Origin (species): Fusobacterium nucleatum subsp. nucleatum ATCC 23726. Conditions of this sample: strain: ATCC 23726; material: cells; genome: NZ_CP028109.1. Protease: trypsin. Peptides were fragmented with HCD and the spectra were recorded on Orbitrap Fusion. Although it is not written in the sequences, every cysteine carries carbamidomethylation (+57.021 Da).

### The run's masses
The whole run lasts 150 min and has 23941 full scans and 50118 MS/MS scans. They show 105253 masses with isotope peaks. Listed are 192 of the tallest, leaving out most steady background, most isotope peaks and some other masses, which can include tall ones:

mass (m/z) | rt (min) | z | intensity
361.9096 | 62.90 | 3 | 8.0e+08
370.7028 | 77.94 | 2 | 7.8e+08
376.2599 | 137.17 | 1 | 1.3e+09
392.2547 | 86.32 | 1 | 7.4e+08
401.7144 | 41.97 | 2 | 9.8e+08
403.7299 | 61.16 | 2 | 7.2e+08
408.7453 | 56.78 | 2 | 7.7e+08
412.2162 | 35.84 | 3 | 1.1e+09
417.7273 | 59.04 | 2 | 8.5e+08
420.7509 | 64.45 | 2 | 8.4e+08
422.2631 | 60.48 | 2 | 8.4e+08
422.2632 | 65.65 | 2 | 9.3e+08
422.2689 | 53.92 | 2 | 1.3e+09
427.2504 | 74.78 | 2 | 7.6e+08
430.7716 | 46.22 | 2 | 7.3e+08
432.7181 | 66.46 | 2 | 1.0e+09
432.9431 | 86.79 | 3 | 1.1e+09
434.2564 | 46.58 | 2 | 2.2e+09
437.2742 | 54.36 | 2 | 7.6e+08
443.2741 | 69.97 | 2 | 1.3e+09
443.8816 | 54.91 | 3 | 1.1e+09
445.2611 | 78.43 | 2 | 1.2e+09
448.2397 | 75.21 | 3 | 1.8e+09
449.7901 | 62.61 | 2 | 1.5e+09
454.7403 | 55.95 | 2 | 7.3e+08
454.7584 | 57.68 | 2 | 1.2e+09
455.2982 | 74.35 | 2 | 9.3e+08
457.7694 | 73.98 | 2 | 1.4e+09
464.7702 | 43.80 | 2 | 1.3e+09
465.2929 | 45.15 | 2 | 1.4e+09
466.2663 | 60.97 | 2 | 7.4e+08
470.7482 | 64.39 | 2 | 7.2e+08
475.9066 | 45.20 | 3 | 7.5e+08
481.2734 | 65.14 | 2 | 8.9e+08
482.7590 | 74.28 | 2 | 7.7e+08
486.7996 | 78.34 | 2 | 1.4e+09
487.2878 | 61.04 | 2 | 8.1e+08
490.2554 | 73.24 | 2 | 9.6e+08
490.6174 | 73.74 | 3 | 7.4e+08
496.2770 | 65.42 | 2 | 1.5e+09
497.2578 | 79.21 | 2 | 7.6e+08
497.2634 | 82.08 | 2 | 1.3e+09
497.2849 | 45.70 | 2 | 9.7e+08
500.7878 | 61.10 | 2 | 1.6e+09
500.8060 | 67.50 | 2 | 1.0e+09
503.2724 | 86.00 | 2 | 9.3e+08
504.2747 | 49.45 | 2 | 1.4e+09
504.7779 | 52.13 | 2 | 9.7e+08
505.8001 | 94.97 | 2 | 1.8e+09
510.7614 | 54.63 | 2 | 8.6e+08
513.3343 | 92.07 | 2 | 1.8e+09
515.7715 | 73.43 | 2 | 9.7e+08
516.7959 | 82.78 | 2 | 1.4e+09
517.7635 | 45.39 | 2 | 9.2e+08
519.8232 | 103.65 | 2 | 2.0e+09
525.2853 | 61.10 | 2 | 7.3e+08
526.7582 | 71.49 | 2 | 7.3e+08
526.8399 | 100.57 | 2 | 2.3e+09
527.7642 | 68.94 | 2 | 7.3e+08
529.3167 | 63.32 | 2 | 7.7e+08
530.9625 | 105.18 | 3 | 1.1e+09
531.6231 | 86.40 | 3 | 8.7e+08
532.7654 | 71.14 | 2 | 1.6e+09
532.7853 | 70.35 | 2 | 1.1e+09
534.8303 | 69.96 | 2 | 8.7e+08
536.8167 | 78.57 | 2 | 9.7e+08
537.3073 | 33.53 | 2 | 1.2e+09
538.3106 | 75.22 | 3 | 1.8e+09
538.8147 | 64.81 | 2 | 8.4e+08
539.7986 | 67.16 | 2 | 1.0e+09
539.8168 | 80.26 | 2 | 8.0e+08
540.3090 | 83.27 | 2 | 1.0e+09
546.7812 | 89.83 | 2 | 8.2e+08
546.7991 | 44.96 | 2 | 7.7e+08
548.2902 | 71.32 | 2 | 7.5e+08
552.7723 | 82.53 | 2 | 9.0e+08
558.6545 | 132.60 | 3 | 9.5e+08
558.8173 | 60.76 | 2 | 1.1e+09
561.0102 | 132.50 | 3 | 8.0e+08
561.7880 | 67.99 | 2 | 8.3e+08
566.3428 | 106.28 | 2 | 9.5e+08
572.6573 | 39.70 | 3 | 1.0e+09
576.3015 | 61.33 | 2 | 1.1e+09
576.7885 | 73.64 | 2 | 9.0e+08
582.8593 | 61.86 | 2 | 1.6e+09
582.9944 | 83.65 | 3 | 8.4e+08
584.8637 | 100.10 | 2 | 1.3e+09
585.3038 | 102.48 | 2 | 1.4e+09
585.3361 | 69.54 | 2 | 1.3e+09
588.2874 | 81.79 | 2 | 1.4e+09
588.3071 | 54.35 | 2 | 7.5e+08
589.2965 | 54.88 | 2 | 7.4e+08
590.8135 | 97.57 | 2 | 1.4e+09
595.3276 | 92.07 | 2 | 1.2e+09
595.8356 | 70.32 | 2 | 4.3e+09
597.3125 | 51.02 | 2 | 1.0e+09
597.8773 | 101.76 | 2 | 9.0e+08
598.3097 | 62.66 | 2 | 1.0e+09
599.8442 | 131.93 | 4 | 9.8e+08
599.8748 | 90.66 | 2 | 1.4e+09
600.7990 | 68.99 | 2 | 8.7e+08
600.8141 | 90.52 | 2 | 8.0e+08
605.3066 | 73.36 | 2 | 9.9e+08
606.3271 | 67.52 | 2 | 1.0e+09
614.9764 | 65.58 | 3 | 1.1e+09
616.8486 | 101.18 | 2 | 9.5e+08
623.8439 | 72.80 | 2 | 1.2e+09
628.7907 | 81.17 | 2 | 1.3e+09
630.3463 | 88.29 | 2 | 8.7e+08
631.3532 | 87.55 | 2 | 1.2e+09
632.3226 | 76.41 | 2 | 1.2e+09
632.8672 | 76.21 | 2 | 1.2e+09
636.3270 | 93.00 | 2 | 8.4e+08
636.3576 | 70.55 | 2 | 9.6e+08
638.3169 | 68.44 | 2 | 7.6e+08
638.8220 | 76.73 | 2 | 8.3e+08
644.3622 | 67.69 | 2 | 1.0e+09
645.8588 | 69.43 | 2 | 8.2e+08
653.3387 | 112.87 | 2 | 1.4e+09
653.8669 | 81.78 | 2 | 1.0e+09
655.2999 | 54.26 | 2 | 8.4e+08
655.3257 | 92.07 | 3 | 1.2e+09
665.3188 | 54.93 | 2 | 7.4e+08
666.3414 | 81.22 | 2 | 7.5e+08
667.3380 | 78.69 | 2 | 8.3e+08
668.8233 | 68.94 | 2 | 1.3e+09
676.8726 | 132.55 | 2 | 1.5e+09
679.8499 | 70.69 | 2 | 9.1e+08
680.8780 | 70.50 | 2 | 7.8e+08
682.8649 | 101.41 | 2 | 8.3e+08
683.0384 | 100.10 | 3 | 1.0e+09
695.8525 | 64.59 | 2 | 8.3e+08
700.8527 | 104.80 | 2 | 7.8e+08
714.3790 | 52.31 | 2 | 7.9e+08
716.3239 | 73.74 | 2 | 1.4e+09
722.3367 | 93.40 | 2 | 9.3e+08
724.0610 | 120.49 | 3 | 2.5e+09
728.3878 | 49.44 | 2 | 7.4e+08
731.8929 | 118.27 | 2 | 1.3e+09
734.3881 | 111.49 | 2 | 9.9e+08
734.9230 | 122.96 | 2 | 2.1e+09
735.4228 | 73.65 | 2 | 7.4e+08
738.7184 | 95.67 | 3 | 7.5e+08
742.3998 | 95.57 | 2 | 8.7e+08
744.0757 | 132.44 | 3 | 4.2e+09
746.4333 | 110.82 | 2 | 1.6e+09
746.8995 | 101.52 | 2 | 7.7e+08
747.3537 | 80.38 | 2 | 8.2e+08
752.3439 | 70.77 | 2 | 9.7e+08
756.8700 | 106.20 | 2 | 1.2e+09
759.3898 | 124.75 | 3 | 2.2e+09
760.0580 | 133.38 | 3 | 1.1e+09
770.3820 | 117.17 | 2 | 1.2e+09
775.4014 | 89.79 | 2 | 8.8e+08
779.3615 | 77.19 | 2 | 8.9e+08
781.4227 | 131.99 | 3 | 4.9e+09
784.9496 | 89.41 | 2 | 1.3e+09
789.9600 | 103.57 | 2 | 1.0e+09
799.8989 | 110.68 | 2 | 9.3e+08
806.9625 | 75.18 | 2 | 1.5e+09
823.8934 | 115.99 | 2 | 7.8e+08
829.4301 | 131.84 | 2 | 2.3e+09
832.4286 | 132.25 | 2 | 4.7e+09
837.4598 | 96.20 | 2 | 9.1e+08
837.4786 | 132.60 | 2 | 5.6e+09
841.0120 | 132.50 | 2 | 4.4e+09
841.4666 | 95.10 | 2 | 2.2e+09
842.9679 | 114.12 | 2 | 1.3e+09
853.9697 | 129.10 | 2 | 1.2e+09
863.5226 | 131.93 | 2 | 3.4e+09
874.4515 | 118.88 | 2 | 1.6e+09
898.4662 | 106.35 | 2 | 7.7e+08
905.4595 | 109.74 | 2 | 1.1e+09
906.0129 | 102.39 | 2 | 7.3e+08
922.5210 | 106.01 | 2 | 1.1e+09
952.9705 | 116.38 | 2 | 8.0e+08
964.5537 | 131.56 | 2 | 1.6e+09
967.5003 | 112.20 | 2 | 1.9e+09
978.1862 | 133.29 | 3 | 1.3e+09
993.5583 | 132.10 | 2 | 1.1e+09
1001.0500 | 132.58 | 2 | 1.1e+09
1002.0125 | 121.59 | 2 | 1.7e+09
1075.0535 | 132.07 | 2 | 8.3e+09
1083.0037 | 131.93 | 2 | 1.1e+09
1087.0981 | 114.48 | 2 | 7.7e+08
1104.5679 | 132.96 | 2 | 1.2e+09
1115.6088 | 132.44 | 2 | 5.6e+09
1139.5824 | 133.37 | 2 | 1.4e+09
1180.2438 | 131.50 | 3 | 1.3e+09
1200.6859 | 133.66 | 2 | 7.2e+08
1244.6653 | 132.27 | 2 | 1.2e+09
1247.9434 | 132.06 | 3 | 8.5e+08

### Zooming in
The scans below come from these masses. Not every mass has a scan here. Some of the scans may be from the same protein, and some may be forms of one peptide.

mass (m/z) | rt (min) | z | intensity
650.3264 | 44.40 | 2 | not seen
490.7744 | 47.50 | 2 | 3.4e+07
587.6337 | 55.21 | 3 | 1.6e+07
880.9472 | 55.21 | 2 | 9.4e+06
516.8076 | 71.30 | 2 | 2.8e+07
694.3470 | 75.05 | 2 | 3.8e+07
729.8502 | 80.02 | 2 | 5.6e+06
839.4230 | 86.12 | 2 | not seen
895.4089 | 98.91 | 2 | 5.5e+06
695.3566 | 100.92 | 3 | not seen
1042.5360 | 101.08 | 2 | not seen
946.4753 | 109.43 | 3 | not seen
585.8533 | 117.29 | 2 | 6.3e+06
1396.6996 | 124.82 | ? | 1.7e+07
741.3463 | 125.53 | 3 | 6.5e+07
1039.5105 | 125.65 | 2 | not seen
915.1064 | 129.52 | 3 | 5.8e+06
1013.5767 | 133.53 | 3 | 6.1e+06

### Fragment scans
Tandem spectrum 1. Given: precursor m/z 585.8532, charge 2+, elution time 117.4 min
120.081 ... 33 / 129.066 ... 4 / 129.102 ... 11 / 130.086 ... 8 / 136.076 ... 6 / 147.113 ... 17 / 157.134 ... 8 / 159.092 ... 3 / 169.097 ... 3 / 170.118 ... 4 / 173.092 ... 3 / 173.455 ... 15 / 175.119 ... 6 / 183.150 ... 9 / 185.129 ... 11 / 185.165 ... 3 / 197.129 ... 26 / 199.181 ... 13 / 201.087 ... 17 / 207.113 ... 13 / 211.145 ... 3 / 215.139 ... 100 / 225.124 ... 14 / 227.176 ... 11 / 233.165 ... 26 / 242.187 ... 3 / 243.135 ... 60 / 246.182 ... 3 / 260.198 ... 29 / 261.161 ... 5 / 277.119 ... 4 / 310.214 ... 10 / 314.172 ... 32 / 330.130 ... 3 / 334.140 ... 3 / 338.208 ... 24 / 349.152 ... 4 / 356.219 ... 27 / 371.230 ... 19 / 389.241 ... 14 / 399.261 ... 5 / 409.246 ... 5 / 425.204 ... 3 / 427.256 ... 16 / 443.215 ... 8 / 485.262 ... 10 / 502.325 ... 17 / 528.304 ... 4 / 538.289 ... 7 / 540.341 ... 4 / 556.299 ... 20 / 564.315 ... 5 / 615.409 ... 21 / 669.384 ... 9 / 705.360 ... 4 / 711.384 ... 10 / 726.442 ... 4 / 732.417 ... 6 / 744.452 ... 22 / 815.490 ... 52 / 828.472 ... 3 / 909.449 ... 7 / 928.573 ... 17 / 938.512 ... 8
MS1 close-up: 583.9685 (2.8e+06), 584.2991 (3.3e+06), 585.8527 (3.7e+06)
ID: ELIAELLEIK - 0.99
What each peak is: a2 215.139, b2 243.135, y7 815.490, internal IAE 314.172, y2 260.198, b3 356.219, b3-H2O 338.208, y6 744.452, y5 615.409, b5 556.299, y3-H2O 371.230, y1 147.113, y8 928.573, internal AE 201.087, y4 502.325, b4 427.256, y3 389.241, b2-H2O 225.124, internal LI-CO 199.181, y1-H2O 129.102, internal LI 227.176, internal IA 185.129, internal ELLE 485.262, b6 669.384, y1-NH3 130.086, internal IA-CO 157.134, b5-H2O 538.289, b4-H2O 409.246, a4 399.261, a5 528.304, y6-H2O 726.442, y2-H2O 242.187, internal AE-CO 173.092
Likely co-fragmented peptide: SFNLFIFER, charge 2, m/z 586.81; its peaks: y1 175.119, b3 349.152, y4 564.315, y5 711.384, y7 938.512

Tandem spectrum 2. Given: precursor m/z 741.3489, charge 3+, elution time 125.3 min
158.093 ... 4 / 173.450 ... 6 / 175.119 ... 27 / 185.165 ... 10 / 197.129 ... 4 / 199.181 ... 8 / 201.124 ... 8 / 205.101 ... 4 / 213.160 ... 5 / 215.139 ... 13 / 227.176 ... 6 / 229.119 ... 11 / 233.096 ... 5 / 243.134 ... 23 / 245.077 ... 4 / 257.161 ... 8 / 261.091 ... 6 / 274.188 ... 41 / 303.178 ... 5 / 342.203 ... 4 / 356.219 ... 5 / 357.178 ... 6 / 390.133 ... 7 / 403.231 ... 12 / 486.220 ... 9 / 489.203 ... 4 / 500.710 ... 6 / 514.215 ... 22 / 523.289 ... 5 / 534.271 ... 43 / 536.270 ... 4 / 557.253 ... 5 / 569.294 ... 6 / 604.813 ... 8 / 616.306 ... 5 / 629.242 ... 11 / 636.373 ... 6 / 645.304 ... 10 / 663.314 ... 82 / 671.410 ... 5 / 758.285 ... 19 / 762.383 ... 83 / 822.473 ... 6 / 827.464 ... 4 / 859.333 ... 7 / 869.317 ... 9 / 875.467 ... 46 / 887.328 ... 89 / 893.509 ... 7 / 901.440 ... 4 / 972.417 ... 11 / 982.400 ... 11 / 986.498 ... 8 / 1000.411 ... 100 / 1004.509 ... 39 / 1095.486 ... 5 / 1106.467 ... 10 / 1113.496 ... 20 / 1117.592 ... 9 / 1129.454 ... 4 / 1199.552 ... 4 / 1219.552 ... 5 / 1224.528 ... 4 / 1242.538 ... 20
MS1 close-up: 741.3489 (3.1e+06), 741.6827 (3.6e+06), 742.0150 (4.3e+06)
ID: not identified

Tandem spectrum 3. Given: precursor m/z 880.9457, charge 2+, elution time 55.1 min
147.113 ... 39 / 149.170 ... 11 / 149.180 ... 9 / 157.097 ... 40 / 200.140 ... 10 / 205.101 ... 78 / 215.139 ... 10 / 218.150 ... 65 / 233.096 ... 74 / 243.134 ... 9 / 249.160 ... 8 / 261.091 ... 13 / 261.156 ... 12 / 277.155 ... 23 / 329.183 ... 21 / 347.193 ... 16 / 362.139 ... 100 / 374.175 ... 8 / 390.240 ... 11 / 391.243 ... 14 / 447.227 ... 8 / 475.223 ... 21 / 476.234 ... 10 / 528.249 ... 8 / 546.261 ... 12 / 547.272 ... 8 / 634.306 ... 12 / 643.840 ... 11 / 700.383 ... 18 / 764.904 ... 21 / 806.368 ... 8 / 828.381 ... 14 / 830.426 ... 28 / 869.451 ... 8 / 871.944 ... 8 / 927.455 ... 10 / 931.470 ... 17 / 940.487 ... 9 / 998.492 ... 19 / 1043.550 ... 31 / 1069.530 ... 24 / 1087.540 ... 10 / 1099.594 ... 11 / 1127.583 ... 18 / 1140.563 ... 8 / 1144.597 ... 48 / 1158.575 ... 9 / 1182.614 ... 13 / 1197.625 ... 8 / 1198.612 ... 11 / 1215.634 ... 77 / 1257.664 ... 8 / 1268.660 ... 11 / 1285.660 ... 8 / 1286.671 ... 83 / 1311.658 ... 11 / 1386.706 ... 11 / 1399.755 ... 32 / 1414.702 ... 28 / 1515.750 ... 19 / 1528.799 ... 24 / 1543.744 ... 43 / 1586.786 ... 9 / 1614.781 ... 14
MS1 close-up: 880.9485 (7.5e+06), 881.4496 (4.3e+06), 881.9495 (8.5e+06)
ID: TMELAATGRPVSAEEAK - 0.99
What each peak is: b3 362.139, y13 1286.671, a2 205.101, y12 1215.634, b2 233.096, y2 218.150, y11 1144.597, b15 1543.744, y1 147.113, y14 1399.755, y10 1043.550, b14 1414.702, y8 830.426, y15 1528.799, y15++ 764.904, y3-H2O 329.183, b4 475.223, a15 1515.750, b11 1127.583, y14++ 700.383, b9 931.470, y3 347.193, b16 1614.781, internal ME 261.091, y6 634.306, b5 546.261, y12-NH3 1198.612, y13++ 643.840, y13-H2O 1268.660, a11 1099.594, a14 1386.706, internal EL-CO 215.139, y4 476.234, y2-H2O 200.140, a16 1586.786, internal EL 243.134, b5-H2O 528.249, p-H2O++ 871.944, b13 1285.660, a4 447.227, a13 1257.664, y12-H2O 1197.625, internal MEL 374.175, y5 547.272

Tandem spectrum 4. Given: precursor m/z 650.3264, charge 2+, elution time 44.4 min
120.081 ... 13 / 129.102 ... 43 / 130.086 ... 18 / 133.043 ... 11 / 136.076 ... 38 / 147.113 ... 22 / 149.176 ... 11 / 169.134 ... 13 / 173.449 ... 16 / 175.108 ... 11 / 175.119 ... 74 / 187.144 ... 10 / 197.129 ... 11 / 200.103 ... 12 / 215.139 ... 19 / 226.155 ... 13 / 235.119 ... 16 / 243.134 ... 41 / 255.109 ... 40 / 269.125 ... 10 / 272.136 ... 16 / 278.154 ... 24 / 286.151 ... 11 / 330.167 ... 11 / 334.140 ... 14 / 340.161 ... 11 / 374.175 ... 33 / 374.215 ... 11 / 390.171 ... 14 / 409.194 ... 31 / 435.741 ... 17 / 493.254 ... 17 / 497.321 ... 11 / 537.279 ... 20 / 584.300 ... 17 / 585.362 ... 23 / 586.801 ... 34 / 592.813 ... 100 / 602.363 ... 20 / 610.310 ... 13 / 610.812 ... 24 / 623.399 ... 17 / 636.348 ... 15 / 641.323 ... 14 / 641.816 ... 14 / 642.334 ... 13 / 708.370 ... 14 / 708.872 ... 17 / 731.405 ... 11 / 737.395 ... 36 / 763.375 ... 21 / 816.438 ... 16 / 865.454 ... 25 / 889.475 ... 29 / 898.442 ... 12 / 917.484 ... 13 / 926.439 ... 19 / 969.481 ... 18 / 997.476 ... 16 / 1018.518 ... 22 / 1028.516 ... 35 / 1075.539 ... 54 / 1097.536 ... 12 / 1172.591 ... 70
ID: DRYQTVYAQR - 0.99
What each peak is: y9++ 592.813, y1 175.119, b2-NH3 255.109, imm. Y 136.076, y6 737.395, y8 1028.516, y7 865.454, b6 763.375, y4 537.279, b7 926.439, a8 969.481, y9-NH3++ 584.300, b2 272.136, b8 997.476, y5 636.348, p-H2O++ 641.323, p-NH3++ 641.816, a7 898.442, y2-NH3 286.151, y3 374.215
Likely co-fragmented peptide: KPGEGTESIINR, charge 2, m/z 650.85; its peaks: b2 226.155, y5 602.363, y6 731.405, y8 889.475, y9 1018.518, y10 1075.539, y11 1172.591

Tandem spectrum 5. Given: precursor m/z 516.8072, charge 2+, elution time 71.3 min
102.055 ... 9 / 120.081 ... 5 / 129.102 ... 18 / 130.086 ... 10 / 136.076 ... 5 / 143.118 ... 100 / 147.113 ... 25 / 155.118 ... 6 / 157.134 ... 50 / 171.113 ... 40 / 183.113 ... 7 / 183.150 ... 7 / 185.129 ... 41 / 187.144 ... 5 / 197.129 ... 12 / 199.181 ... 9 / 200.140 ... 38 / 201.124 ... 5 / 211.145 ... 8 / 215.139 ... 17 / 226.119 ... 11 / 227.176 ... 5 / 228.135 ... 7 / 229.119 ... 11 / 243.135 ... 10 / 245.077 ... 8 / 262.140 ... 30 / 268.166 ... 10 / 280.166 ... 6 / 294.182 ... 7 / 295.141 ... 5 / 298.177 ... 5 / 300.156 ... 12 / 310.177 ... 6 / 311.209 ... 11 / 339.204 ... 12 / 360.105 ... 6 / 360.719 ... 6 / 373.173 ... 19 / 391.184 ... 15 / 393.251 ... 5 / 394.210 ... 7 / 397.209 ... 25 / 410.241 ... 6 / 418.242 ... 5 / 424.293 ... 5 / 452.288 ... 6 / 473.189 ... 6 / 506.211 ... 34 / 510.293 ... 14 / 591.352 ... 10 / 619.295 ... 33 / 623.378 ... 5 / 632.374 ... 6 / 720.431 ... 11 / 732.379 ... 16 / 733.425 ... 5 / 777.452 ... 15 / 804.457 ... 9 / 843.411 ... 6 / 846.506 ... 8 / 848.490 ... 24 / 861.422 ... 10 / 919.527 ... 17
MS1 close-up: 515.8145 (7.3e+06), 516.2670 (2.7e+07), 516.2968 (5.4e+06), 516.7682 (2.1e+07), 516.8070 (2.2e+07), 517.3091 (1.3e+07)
ID: IAAGPLISYK - 0.99
What each peak is: a2 157.134, b2 185.129, y3 397.209, y1 147.113, y8 848.490, y1-H2O 129.102, y9 919.527, y7 777.452, y4 510.293, internal AGPL 339.204, internal AGP 226.119, y6 720.431, y1-NH3 130.086, internal GPL 268.166, y2 310.177, y6++ 360.719, b5 410.241, imm. Y 136.076, y5 623.378
Likely co-fragmented peptide: GLEILDEDK, charge 2, m/z 516.27; its peaks: b2 171.113, y2 262.140, b3 300.156, y3 391.184, y4 506.211, y5 619.295, y6 732.379, y7 861.422

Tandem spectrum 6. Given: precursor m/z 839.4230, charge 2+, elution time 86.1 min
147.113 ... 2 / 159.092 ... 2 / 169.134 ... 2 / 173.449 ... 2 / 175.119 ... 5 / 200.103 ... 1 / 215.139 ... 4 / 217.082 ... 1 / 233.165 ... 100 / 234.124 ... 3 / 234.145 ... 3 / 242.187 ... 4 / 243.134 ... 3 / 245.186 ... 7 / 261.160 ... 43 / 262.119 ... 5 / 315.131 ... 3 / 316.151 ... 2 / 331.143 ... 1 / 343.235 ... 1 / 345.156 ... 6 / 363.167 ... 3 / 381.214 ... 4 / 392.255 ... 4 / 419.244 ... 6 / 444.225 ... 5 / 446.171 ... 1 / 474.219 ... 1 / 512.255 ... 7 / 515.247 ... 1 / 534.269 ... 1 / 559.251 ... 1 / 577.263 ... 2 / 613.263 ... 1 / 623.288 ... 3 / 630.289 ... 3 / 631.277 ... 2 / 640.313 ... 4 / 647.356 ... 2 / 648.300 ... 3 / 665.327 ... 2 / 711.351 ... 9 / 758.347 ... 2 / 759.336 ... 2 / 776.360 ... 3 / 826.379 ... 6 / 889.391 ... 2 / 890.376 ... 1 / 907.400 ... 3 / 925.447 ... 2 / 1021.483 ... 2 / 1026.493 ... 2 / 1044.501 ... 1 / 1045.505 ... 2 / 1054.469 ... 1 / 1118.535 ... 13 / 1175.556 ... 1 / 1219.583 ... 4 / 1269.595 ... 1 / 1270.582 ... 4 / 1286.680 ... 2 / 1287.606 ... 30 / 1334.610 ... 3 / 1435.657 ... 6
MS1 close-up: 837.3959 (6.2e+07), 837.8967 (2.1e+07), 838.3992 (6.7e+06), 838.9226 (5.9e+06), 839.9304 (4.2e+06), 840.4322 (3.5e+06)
ID: unknown
Several fragments fit a peptide of similar m/z: IKTDTPMNELDMLR, charge 2, m/z 838.92; its peaks: y1 175.119, b2 242.187, b3 343.235, y3 419.244, y4 534.269, y5 647.356, y8 1021.483, y9 1118.535, y10 1219.583, y11 1334.610, y12 1435.657

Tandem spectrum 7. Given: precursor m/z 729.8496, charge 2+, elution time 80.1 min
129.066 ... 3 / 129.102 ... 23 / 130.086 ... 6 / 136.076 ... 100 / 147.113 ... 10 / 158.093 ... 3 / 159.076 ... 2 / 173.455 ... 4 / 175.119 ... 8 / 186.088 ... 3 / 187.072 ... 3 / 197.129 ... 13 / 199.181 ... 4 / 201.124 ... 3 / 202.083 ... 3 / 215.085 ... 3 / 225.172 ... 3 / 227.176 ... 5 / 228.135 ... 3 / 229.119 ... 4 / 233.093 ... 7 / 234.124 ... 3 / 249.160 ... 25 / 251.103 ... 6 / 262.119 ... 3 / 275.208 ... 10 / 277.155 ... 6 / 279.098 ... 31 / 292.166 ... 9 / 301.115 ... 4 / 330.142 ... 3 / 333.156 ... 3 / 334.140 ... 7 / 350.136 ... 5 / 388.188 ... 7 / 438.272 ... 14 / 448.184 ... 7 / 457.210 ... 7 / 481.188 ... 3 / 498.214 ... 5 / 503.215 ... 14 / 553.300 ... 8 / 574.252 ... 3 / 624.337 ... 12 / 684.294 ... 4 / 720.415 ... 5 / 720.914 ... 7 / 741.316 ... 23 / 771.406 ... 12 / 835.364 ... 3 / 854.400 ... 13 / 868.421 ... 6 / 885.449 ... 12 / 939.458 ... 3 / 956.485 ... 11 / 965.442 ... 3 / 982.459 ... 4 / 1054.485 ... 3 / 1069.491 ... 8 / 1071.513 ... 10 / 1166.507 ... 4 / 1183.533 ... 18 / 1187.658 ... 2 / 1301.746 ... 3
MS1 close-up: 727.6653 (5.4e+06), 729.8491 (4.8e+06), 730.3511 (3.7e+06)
ID: [-17.0265]-QIYDANFADYKK - 0.99
What each peak is: imm. Y 136.076, internal YD 279.098, y1-H2O 129.102, y3 438.272, b4 503.215, a2 197.129, y7 885.449, y6 771.406, y5 624.337, y8 956.485, y1 147.113, y9 1071.513, y2 275.208, internal YK 292.166, y4 553.300, b3 388.188, internal DANF 448.184, internal FAD 334.140, internal YD-CO 251.103, y1-NH3 130.086, y7-NH3 868.421, internal YDA 350.136, internal DAN 301.115, internal NF 262.119, y9-NH3 1054.485, internal ANF 333.156, internal DA 187.072, internal NF-CO 234.124, b5 574.252, b7 835.364, internal AN 186.088, internal AN-CO 158.093, y8-NH3 939.458, internal DA-CO 159.076
Likely co-fragmented peptide: YINSQLGWCYR, charge 2, m/z 730.34; its peaks: y1 175.119, b2 277.155, y3 498.214, y4 684.294, y5 741.316, y6 854.400, y7 982.459, y8 1069.491, y9 1183.533

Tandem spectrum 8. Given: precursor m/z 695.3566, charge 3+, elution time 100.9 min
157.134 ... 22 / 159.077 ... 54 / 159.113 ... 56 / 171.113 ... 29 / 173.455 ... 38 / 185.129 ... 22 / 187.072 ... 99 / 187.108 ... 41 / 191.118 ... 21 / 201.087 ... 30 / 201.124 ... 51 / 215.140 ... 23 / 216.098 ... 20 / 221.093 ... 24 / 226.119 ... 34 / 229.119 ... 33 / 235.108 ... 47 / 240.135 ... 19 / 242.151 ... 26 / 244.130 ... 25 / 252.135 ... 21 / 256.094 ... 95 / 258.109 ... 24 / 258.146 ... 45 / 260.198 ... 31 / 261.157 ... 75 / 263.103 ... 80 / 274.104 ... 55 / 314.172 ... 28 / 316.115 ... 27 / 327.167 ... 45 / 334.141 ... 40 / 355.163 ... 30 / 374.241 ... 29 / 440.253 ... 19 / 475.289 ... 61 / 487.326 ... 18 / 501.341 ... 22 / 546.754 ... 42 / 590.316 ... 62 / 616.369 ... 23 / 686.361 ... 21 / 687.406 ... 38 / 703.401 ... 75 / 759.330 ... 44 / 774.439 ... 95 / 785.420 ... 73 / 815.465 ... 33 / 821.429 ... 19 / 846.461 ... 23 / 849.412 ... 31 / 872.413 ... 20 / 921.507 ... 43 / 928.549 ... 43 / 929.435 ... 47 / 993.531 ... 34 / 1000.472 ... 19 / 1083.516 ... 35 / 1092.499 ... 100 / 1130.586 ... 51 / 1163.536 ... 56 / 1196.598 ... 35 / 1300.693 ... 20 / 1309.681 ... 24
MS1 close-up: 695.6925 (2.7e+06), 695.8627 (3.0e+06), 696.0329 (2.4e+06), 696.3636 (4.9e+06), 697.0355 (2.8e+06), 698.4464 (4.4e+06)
ID: GESVAAPTAGLHFTEELLNK - 0.90
What each peak is: b2 187.072, b3-H2O 256.094, y2 261.157, y14++ 785.420, b3 274.104, a2 159.077, y9 1130.586, internal SVA 258.146, internal PTAG 327.167, y8 993.531, b4-H2O 355.163, y3 374.241, internal VAA 242.151, y2-NH3 244.130, y5 616.369, y7 846.461, y11 1300.693, internal AAP 240.135, internal PTAGL 440.253, y4 487.326

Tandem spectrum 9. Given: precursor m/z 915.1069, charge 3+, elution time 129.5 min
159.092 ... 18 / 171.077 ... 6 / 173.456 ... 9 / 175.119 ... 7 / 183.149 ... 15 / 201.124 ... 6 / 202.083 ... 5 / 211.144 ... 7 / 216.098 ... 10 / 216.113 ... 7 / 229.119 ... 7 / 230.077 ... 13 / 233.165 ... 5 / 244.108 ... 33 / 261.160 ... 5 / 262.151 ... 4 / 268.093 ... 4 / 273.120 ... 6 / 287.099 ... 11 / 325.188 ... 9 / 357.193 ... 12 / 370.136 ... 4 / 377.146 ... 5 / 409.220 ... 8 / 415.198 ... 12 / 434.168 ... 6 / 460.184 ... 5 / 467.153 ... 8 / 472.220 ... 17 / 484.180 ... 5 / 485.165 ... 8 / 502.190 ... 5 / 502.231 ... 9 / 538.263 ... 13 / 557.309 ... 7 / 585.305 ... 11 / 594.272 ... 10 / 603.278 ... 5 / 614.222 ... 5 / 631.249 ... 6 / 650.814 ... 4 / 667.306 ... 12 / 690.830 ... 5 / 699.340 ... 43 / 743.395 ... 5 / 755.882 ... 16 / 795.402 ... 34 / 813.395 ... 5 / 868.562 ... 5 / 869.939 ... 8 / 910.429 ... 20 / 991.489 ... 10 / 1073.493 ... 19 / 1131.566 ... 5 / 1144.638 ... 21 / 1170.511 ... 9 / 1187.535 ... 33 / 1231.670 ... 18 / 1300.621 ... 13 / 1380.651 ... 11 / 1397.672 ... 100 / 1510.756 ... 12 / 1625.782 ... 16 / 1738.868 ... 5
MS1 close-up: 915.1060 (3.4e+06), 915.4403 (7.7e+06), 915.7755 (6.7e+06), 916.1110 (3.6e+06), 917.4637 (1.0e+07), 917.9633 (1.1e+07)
ID: SGAGNDFLGWLDLPINYDKEEFSR - 0.99
What each peak is: y11 1397.672, y11++ 699.340, y6 795.402, y9 1187.535, internal GW 244.108, y7 910.429, y8 1073.493, imm. W 159.092, internal GWLD 472.220, y13 1625.782, y12++ 755.882, internal LP-CO 183.149, internal ND 230.077, y4 538.263, y10 1300.621, y5 667.306, internal LGW 357.193, internal WLD 415.198, y12 1510.756, y11-NH3 1380.651, internal GND 287.099, y9++ 594.272, y16++ 991.489, b3 216.098, internal PIN 325.188, y9-NH3 1170.511, b6-NH3 485.165, y14++ 869.939, y3 409.220, internal LP 211.144, y1 175.119, internal LD 229.119, internal GW-CO 216.113, internal LD-CO 201.124, internal GNDF 434.168, b4 273.120, b7-H2O 631.249, y13++ 813.395, y14 1738.868, b6 502.190, internal NDF 377.146, internal FL 261.160, internal PINYD 603.278, internal FL-CO 233.165, internal ND-CO 202.083, b6-H2O 484.180, y11-NH3++ 690.830, b5-NH3 370.136, y10++ 650.814, y2 262.151

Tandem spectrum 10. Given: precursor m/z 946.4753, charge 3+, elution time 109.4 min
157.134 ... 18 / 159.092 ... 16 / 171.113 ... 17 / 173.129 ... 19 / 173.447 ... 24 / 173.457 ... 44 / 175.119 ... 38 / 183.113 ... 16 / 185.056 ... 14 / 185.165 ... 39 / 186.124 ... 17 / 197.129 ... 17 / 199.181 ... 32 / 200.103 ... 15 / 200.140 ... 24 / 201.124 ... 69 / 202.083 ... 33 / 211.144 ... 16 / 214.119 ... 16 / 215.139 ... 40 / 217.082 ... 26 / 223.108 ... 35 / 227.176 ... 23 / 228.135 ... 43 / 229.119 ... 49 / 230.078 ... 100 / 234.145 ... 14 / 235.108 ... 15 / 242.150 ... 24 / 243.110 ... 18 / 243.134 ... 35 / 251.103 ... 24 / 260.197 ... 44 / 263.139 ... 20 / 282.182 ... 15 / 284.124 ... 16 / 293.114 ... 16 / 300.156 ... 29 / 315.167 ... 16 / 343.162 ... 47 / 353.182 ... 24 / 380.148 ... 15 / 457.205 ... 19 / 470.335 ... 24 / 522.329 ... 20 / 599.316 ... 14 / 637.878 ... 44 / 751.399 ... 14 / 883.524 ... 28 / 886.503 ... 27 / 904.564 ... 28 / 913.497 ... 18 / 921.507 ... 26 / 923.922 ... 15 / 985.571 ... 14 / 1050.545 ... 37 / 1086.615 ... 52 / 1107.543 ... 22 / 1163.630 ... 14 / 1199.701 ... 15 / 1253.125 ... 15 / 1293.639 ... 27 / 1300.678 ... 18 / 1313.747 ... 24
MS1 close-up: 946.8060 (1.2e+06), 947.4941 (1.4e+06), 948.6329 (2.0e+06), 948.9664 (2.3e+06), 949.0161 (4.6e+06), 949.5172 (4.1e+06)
ID: NDINVYSIHTNLDSSIEGLNDYVLK with an M+1 precursor - 0.85
What each peak is: b2 230.078, b3 343.162, y2 260.197, y9 1050.545, a2 202.083, internal IEG 300.156, y8 921.507, y4 522.329, b4 457.205, a3 315.167, y6 751.399, y10 1163.630

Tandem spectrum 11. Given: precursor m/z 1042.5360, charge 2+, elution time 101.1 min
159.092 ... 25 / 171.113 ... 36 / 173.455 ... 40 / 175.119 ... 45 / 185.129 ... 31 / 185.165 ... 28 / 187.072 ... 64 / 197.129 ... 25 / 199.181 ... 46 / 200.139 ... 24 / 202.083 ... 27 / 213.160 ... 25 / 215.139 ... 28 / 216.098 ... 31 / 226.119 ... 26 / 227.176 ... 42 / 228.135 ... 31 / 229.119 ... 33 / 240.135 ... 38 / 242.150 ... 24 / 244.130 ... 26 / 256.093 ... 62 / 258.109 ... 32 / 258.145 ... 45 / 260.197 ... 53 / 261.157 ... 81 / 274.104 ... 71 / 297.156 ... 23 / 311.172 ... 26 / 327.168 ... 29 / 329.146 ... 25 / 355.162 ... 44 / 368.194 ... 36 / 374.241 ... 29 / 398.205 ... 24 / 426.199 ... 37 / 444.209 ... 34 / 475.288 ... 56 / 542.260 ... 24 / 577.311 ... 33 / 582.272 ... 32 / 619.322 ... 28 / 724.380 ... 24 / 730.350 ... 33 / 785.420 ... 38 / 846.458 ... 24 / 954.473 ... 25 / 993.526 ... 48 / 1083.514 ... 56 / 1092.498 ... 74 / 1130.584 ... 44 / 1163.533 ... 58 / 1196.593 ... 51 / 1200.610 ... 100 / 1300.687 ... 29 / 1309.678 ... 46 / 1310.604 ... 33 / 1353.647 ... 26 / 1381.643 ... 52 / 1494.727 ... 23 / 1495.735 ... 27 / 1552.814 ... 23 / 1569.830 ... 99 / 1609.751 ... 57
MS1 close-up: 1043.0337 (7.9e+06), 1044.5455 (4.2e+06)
Same neutral mass as scan 8, at another charge and at about the same time. The peaks in common include scan 8's b3, y2, y3, y7, y8, y9, y11 and y14++.
ID: GESVAAPTAGLHFTEELLNK - 0.99
What each peak is: y14 1569.830, y2 261.157, b3 274.104, b2 187.072, b3-H2O 256.093, y8 993.526, internal SVA 258.145, y9 1130.584, b4-H2O 355.162, internal AAP 240.135, y14++ 785.420, b5-H2O 426.199, b5 444.209, internal PTAGLH 577.311, internal PTAG 327.168, y3 374.241, y11 1300.687, y2-NH3 244.130, internal VAA 242.150, y7 846.458, y14-NH3 1552.814
Likely co-fragmented peptide: YGITREEQDAFALDSQLK, charge 2, m/z 1042.52; its peaks: y2 260.197, y4 475.288, b9 1092.498, b10 1163.533, b11 1310.604, b12 1381.643, b13 1494.727, b14 1609.751

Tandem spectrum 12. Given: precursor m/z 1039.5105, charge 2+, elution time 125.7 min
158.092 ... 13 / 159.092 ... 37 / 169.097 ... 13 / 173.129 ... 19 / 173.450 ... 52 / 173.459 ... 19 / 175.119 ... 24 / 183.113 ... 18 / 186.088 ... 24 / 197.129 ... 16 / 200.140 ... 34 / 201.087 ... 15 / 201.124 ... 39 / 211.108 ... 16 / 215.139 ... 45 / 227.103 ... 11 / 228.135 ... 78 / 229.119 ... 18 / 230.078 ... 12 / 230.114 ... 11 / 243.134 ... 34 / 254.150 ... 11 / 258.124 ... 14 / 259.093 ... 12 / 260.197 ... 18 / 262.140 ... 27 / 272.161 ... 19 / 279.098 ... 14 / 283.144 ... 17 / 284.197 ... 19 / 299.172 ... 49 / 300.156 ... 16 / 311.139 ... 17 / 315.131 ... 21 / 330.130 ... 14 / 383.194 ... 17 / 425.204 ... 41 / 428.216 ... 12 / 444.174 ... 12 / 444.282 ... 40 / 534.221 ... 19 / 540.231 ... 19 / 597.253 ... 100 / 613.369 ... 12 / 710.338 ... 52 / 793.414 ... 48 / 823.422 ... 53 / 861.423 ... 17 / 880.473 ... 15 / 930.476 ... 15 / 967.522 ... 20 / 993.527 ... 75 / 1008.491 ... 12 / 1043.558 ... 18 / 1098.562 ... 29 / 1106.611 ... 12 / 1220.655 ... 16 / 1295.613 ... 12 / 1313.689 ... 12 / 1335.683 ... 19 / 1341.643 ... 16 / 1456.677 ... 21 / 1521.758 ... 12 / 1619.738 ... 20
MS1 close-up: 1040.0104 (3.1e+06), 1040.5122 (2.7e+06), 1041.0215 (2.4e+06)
ID: INAEEWDNIGLLIGDYDK - 0.99
What each peak is: y5 597.253, b2 228.135, y9 993.527, y7 823.422, y6 710.338, b3 299.172, y3 425.204, imm. W 159.092, a2 200.140, y2 262.140, internal NA 186.088, internal NAE 315.131, y4 540.231, internal IGL 284.197, y12 1335.683, y11 1220.655, b2-NH3 211.108, internal AE 201.087, internal AEE 330.130, internal DY 279.098, internal NA-CO 158.092, y13 1521.758, internal NAEE 444.174, y10 1106.611, b4 428.216, internal DN 230.078, internal EE 259.093
Likely co-fragmented peptide: FNRDTNIFATDAVIAYVNGEIPYSADLK, charge 3, m/z 1039.86; its peaks: y2 260.197, y7 793.414, b7 861.423, b8 1008.491, b11 1295.613

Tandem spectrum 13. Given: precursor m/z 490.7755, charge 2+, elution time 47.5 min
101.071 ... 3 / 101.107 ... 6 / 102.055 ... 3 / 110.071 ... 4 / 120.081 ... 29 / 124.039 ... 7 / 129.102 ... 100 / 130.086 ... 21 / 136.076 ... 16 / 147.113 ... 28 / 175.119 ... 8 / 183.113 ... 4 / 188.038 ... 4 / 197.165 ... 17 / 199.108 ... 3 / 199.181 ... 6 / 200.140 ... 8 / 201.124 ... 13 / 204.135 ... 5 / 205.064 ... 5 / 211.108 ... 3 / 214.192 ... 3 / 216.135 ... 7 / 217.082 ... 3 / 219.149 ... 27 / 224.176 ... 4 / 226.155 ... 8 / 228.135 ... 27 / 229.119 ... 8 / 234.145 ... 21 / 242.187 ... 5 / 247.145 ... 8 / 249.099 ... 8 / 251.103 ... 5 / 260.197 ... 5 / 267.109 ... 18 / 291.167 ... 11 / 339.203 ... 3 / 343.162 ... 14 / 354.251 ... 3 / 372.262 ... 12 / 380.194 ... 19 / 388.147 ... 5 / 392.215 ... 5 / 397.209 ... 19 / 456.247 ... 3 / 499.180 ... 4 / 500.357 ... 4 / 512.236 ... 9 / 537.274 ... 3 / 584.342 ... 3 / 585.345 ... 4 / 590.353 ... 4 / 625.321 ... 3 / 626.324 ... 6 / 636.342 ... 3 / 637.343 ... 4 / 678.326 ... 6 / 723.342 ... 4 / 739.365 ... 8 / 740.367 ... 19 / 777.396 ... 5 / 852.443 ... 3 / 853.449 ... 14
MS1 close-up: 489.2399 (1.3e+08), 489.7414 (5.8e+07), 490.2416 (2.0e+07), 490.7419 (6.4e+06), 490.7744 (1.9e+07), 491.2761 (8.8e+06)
ID: KINLDYSK - 0.99
What each peak is: y1-H2O 129.102, y1 147.113, y2 234.145, y1-NH3 130.086, y3 397.209, imm. Y 136.076, internal NLD 343.162, y4 512.236, y6 739.365, b4-H2O++ 226.155, y2-H2O 216.135, a1 101.107, b2 242.187, b2-H2O 224.176, b3-NH3 339.203, b5 584.342, a2 214.192, y7 852.443, internal INLD 456.247, y5 625.321

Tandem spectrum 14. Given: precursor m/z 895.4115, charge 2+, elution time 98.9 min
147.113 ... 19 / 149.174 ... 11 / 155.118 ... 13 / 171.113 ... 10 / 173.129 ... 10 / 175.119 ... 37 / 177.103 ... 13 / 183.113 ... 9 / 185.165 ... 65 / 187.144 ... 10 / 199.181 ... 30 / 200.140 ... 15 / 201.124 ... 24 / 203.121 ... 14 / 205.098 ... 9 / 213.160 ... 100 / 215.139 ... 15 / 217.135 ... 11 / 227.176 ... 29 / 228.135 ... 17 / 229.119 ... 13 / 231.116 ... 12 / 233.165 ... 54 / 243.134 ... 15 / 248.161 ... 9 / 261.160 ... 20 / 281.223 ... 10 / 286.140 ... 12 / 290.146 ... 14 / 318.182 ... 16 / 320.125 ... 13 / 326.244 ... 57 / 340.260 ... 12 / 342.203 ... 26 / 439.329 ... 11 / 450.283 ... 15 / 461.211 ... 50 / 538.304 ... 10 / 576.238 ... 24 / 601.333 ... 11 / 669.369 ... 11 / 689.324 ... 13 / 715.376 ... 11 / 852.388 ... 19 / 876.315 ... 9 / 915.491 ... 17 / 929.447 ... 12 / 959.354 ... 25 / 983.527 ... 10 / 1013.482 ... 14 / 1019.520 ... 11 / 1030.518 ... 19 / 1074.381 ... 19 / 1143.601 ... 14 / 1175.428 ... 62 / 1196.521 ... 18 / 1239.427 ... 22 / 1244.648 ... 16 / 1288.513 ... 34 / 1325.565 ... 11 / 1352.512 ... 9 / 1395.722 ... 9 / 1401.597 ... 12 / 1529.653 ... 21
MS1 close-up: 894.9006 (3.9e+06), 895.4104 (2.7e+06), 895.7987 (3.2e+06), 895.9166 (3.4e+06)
ID: no peptide assigned
Several fragments fit a peptide of similar m/z: VLLLITDM[+15.9949]CSMYCR, charge 2, m/z 895.92; its peaks: y1 175.119, b2 213.160, b3 326.244, b4 439.329, y6 876.315, y9 1239.427, y10 1352.512

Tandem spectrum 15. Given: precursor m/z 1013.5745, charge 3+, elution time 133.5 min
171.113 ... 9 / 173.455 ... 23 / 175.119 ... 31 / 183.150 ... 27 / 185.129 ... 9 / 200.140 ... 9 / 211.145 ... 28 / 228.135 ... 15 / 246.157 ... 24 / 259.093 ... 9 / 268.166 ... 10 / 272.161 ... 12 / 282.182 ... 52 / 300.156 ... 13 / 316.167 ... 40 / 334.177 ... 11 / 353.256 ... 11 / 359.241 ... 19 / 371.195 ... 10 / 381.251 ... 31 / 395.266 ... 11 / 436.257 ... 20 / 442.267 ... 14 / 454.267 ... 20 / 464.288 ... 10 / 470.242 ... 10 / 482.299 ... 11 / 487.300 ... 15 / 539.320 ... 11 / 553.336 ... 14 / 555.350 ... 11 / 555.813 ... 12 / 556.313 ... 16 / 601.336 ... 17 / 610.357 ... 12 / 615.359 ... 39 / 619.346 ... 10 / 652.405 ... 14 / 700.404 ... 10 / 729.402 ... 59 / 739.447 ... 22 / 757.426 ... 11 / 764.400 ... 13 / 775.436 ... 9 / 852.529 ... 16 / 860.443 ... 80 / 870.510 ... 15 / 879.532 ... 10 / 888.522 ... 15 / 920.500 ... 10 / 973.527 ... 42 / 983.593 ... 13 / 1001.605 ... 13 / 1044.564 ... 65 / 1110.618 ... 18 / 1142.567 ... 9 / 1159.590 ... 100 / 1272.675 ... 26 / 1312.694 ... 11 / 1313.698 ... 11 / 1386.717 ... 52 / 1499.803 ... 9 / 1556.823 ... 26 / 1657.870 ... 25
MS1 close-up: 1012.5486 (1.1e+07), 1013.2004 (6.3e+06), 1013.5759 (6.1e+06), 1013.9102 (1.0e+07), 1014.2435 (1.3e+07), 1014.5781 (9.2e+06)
ID: FSVLTAVGLLPIAVTGINIDALMNGAQIAR - 0.99
What each peak is: y11 1159.590, y8 860.443, y10 1044.564, y7 729.402, y13 1386.717, internal PIA 282.182, y9 973.527, b3-H2O 316.167, y6 615.359, y1 175.119, internal GLLP 381.251, internal LP 211.145, internal LP-CO 183.150, y12 1272.675, y15 1556.823, y16 1657.870, y2 246.157, y3 359.241, b6-H2O 601.336, y4 487.300, b9-H2O 870.510, internal IN 228.135, b9 888.522, b10-H2O 983.593, b10 1001.605, internal IDA 300.156, internal TAV 272.161, b8-H2O 757.426, internal PIAVTG 539.320, b3 334.177, internal PIAVT 482.299, internal LPIA 395.266, b7-H2O 700.404, b6 619.346, internal AV 171.113, internal IA 185.129, y11-NH3 1142.567, y14 1499.803, internal IN-CO 200.140, b8 775.436

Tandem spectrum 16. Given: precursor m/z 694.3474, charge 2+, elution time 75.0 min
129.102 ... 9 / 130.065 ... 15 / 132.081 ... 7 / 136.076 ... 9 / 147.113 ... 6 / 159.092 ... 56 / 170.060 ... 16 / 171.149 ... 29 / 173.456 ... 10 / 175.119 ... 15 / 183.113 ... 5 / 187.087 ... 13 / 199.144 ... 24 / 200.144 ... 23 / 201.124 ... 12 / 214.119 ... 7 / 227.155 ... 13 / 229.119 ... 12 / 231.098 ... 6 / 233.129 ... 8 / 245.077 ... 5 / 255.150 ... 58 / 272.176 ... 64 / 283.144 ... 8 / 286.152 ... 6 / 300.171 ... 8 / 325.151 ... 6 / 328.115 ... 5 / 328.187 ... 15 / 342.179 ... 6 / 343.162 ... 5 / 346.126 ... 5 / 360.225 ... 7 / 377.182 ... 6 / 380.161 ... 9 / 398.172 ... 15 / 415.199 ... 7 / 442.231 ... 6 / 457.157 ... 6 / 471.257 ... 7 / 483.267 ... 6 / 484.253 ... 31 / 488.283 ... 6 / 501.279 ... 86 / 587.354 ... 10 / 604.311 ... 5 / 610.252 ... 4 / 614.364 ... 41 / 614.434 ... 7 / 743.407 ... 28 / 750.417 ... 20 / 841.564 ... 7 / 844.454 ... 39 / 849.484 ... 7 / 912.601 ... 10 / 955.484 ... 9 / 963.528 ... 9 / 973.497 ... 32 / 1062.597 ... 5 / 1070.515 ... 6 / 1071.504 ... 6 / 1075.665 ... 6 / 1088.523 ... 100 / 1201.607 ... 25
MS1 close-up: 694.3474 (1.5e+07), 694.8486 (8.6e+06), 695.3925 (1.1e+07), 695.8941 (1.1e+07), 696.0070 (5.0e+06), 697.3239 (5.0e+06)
ID: WLDETEIPTQR - 0.99
What each peak is: y9 1088.523, y4 501.279, a2 272.176, imm. W 159.092, y5 614.364, y7 844.454, y8 973.497, y4-NH3 484.253, y6 743.407, y10 1201.607, y1 175.119, internal LD-CO 201.124, internal LD 229.119, y8-H2O 955.484, b2 300.171, b3 415.199, y9-NH3 1071.504, y9-H2O 1070.515, internal ET 231.098, y4-H2O 483.267, y2-NH3 286.152, internal DE 245.077, internal DET-H2O 328.115, internal DET 346.126

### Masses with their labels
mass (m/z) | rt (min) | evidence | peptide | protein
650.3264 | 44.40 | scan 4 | DRYQTVYAQR | queA
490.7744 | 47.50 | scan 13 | KINLDYSK | pgi
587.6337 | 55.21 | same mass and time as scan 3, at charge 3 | TMELAATGRPVSAEEAK | Enoyl-CoA hydratase/isomerase family protein (D5RDY8)
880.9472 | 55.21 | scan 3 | TMELAATGRPVSAEEAK | Enoyl-CoA hydratase/isomerase family protein (D5RDY8)
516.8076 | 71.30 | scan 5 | IAAGPLISYK | Enoyl-CoA hydratase/isomerase family protein (D5RDY8)
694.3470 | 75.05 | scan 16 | WLDETEIPTQR | Enoyl-CoA hydratase/isomerase family protein (D5RDY8)
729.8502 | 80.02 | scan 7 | [-17.0265]-QIYDANFADYKK | Enoyl-CoA hydratase/isomerase family protein (D5RDY8)
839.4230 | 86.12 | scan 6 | unassigned | -
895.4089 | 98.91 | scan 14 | unassigned | -
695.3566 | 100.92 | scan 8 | GESVAAPTAGLHFTEELLNK | queA
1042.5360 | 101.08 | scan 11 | GESVAAPTAGLHFTEELLNK | queA
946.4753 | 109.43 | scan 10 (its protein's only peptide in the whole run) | NDINVYSIHTNLDSSIEGLNDYVLK with an M+1 precursor | Dinuclear metal center protein, YbgI family (D5RBS2) (rests on one peptide)
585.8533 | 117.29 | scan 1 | ELIAELLEIK | queA
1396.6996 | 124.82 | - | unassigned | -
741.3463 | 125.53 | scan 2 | unassigned | -
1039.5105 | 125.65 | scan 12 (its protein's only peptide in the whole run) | INAEEWDNIGLLIGDYDK | Dinuclear metal center protein, YbgI family (D5RBS2) (rests on one peptide)
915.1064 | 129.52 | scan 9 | SGAGNDFLGWLDLPINYDKEEFSR | pgi (or a close relative)
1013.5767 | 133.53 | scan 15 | FSVLTAVGLLPIAVTGINIDALMNGAQIAR | a variant or close relative of pgi

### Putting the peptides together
- Scans 1, 4, 8 and 11: 3 peptides of S-adenosylmethionine:tRNA ribosyltransferase-isomerase (queA, Q8R620). These scans cover residues 124-133 and 172-201 of its 351 residues.
- Scans 3, 5, 7 and 16: 4 peptides of Enoyl-CoA hydratase/isomerase family protein (HMPREF0397_1423, D5RDY8). These scans cover residues 161-177, 202-211 and 216-238 of its 264 residues.
- Scans 9, 13 and 15: 3 peptides of Glucose-6-phosphate isomerase (pgi, Q8RHH5) or of its close relatives.
- Scans 10 and 12: 2 peptides of Dinuclear metal center protein, YbgI family (HMPREF0397_0657, D5RBS2). These scans cover residues 17-34 and 91-115 of its 258 residues.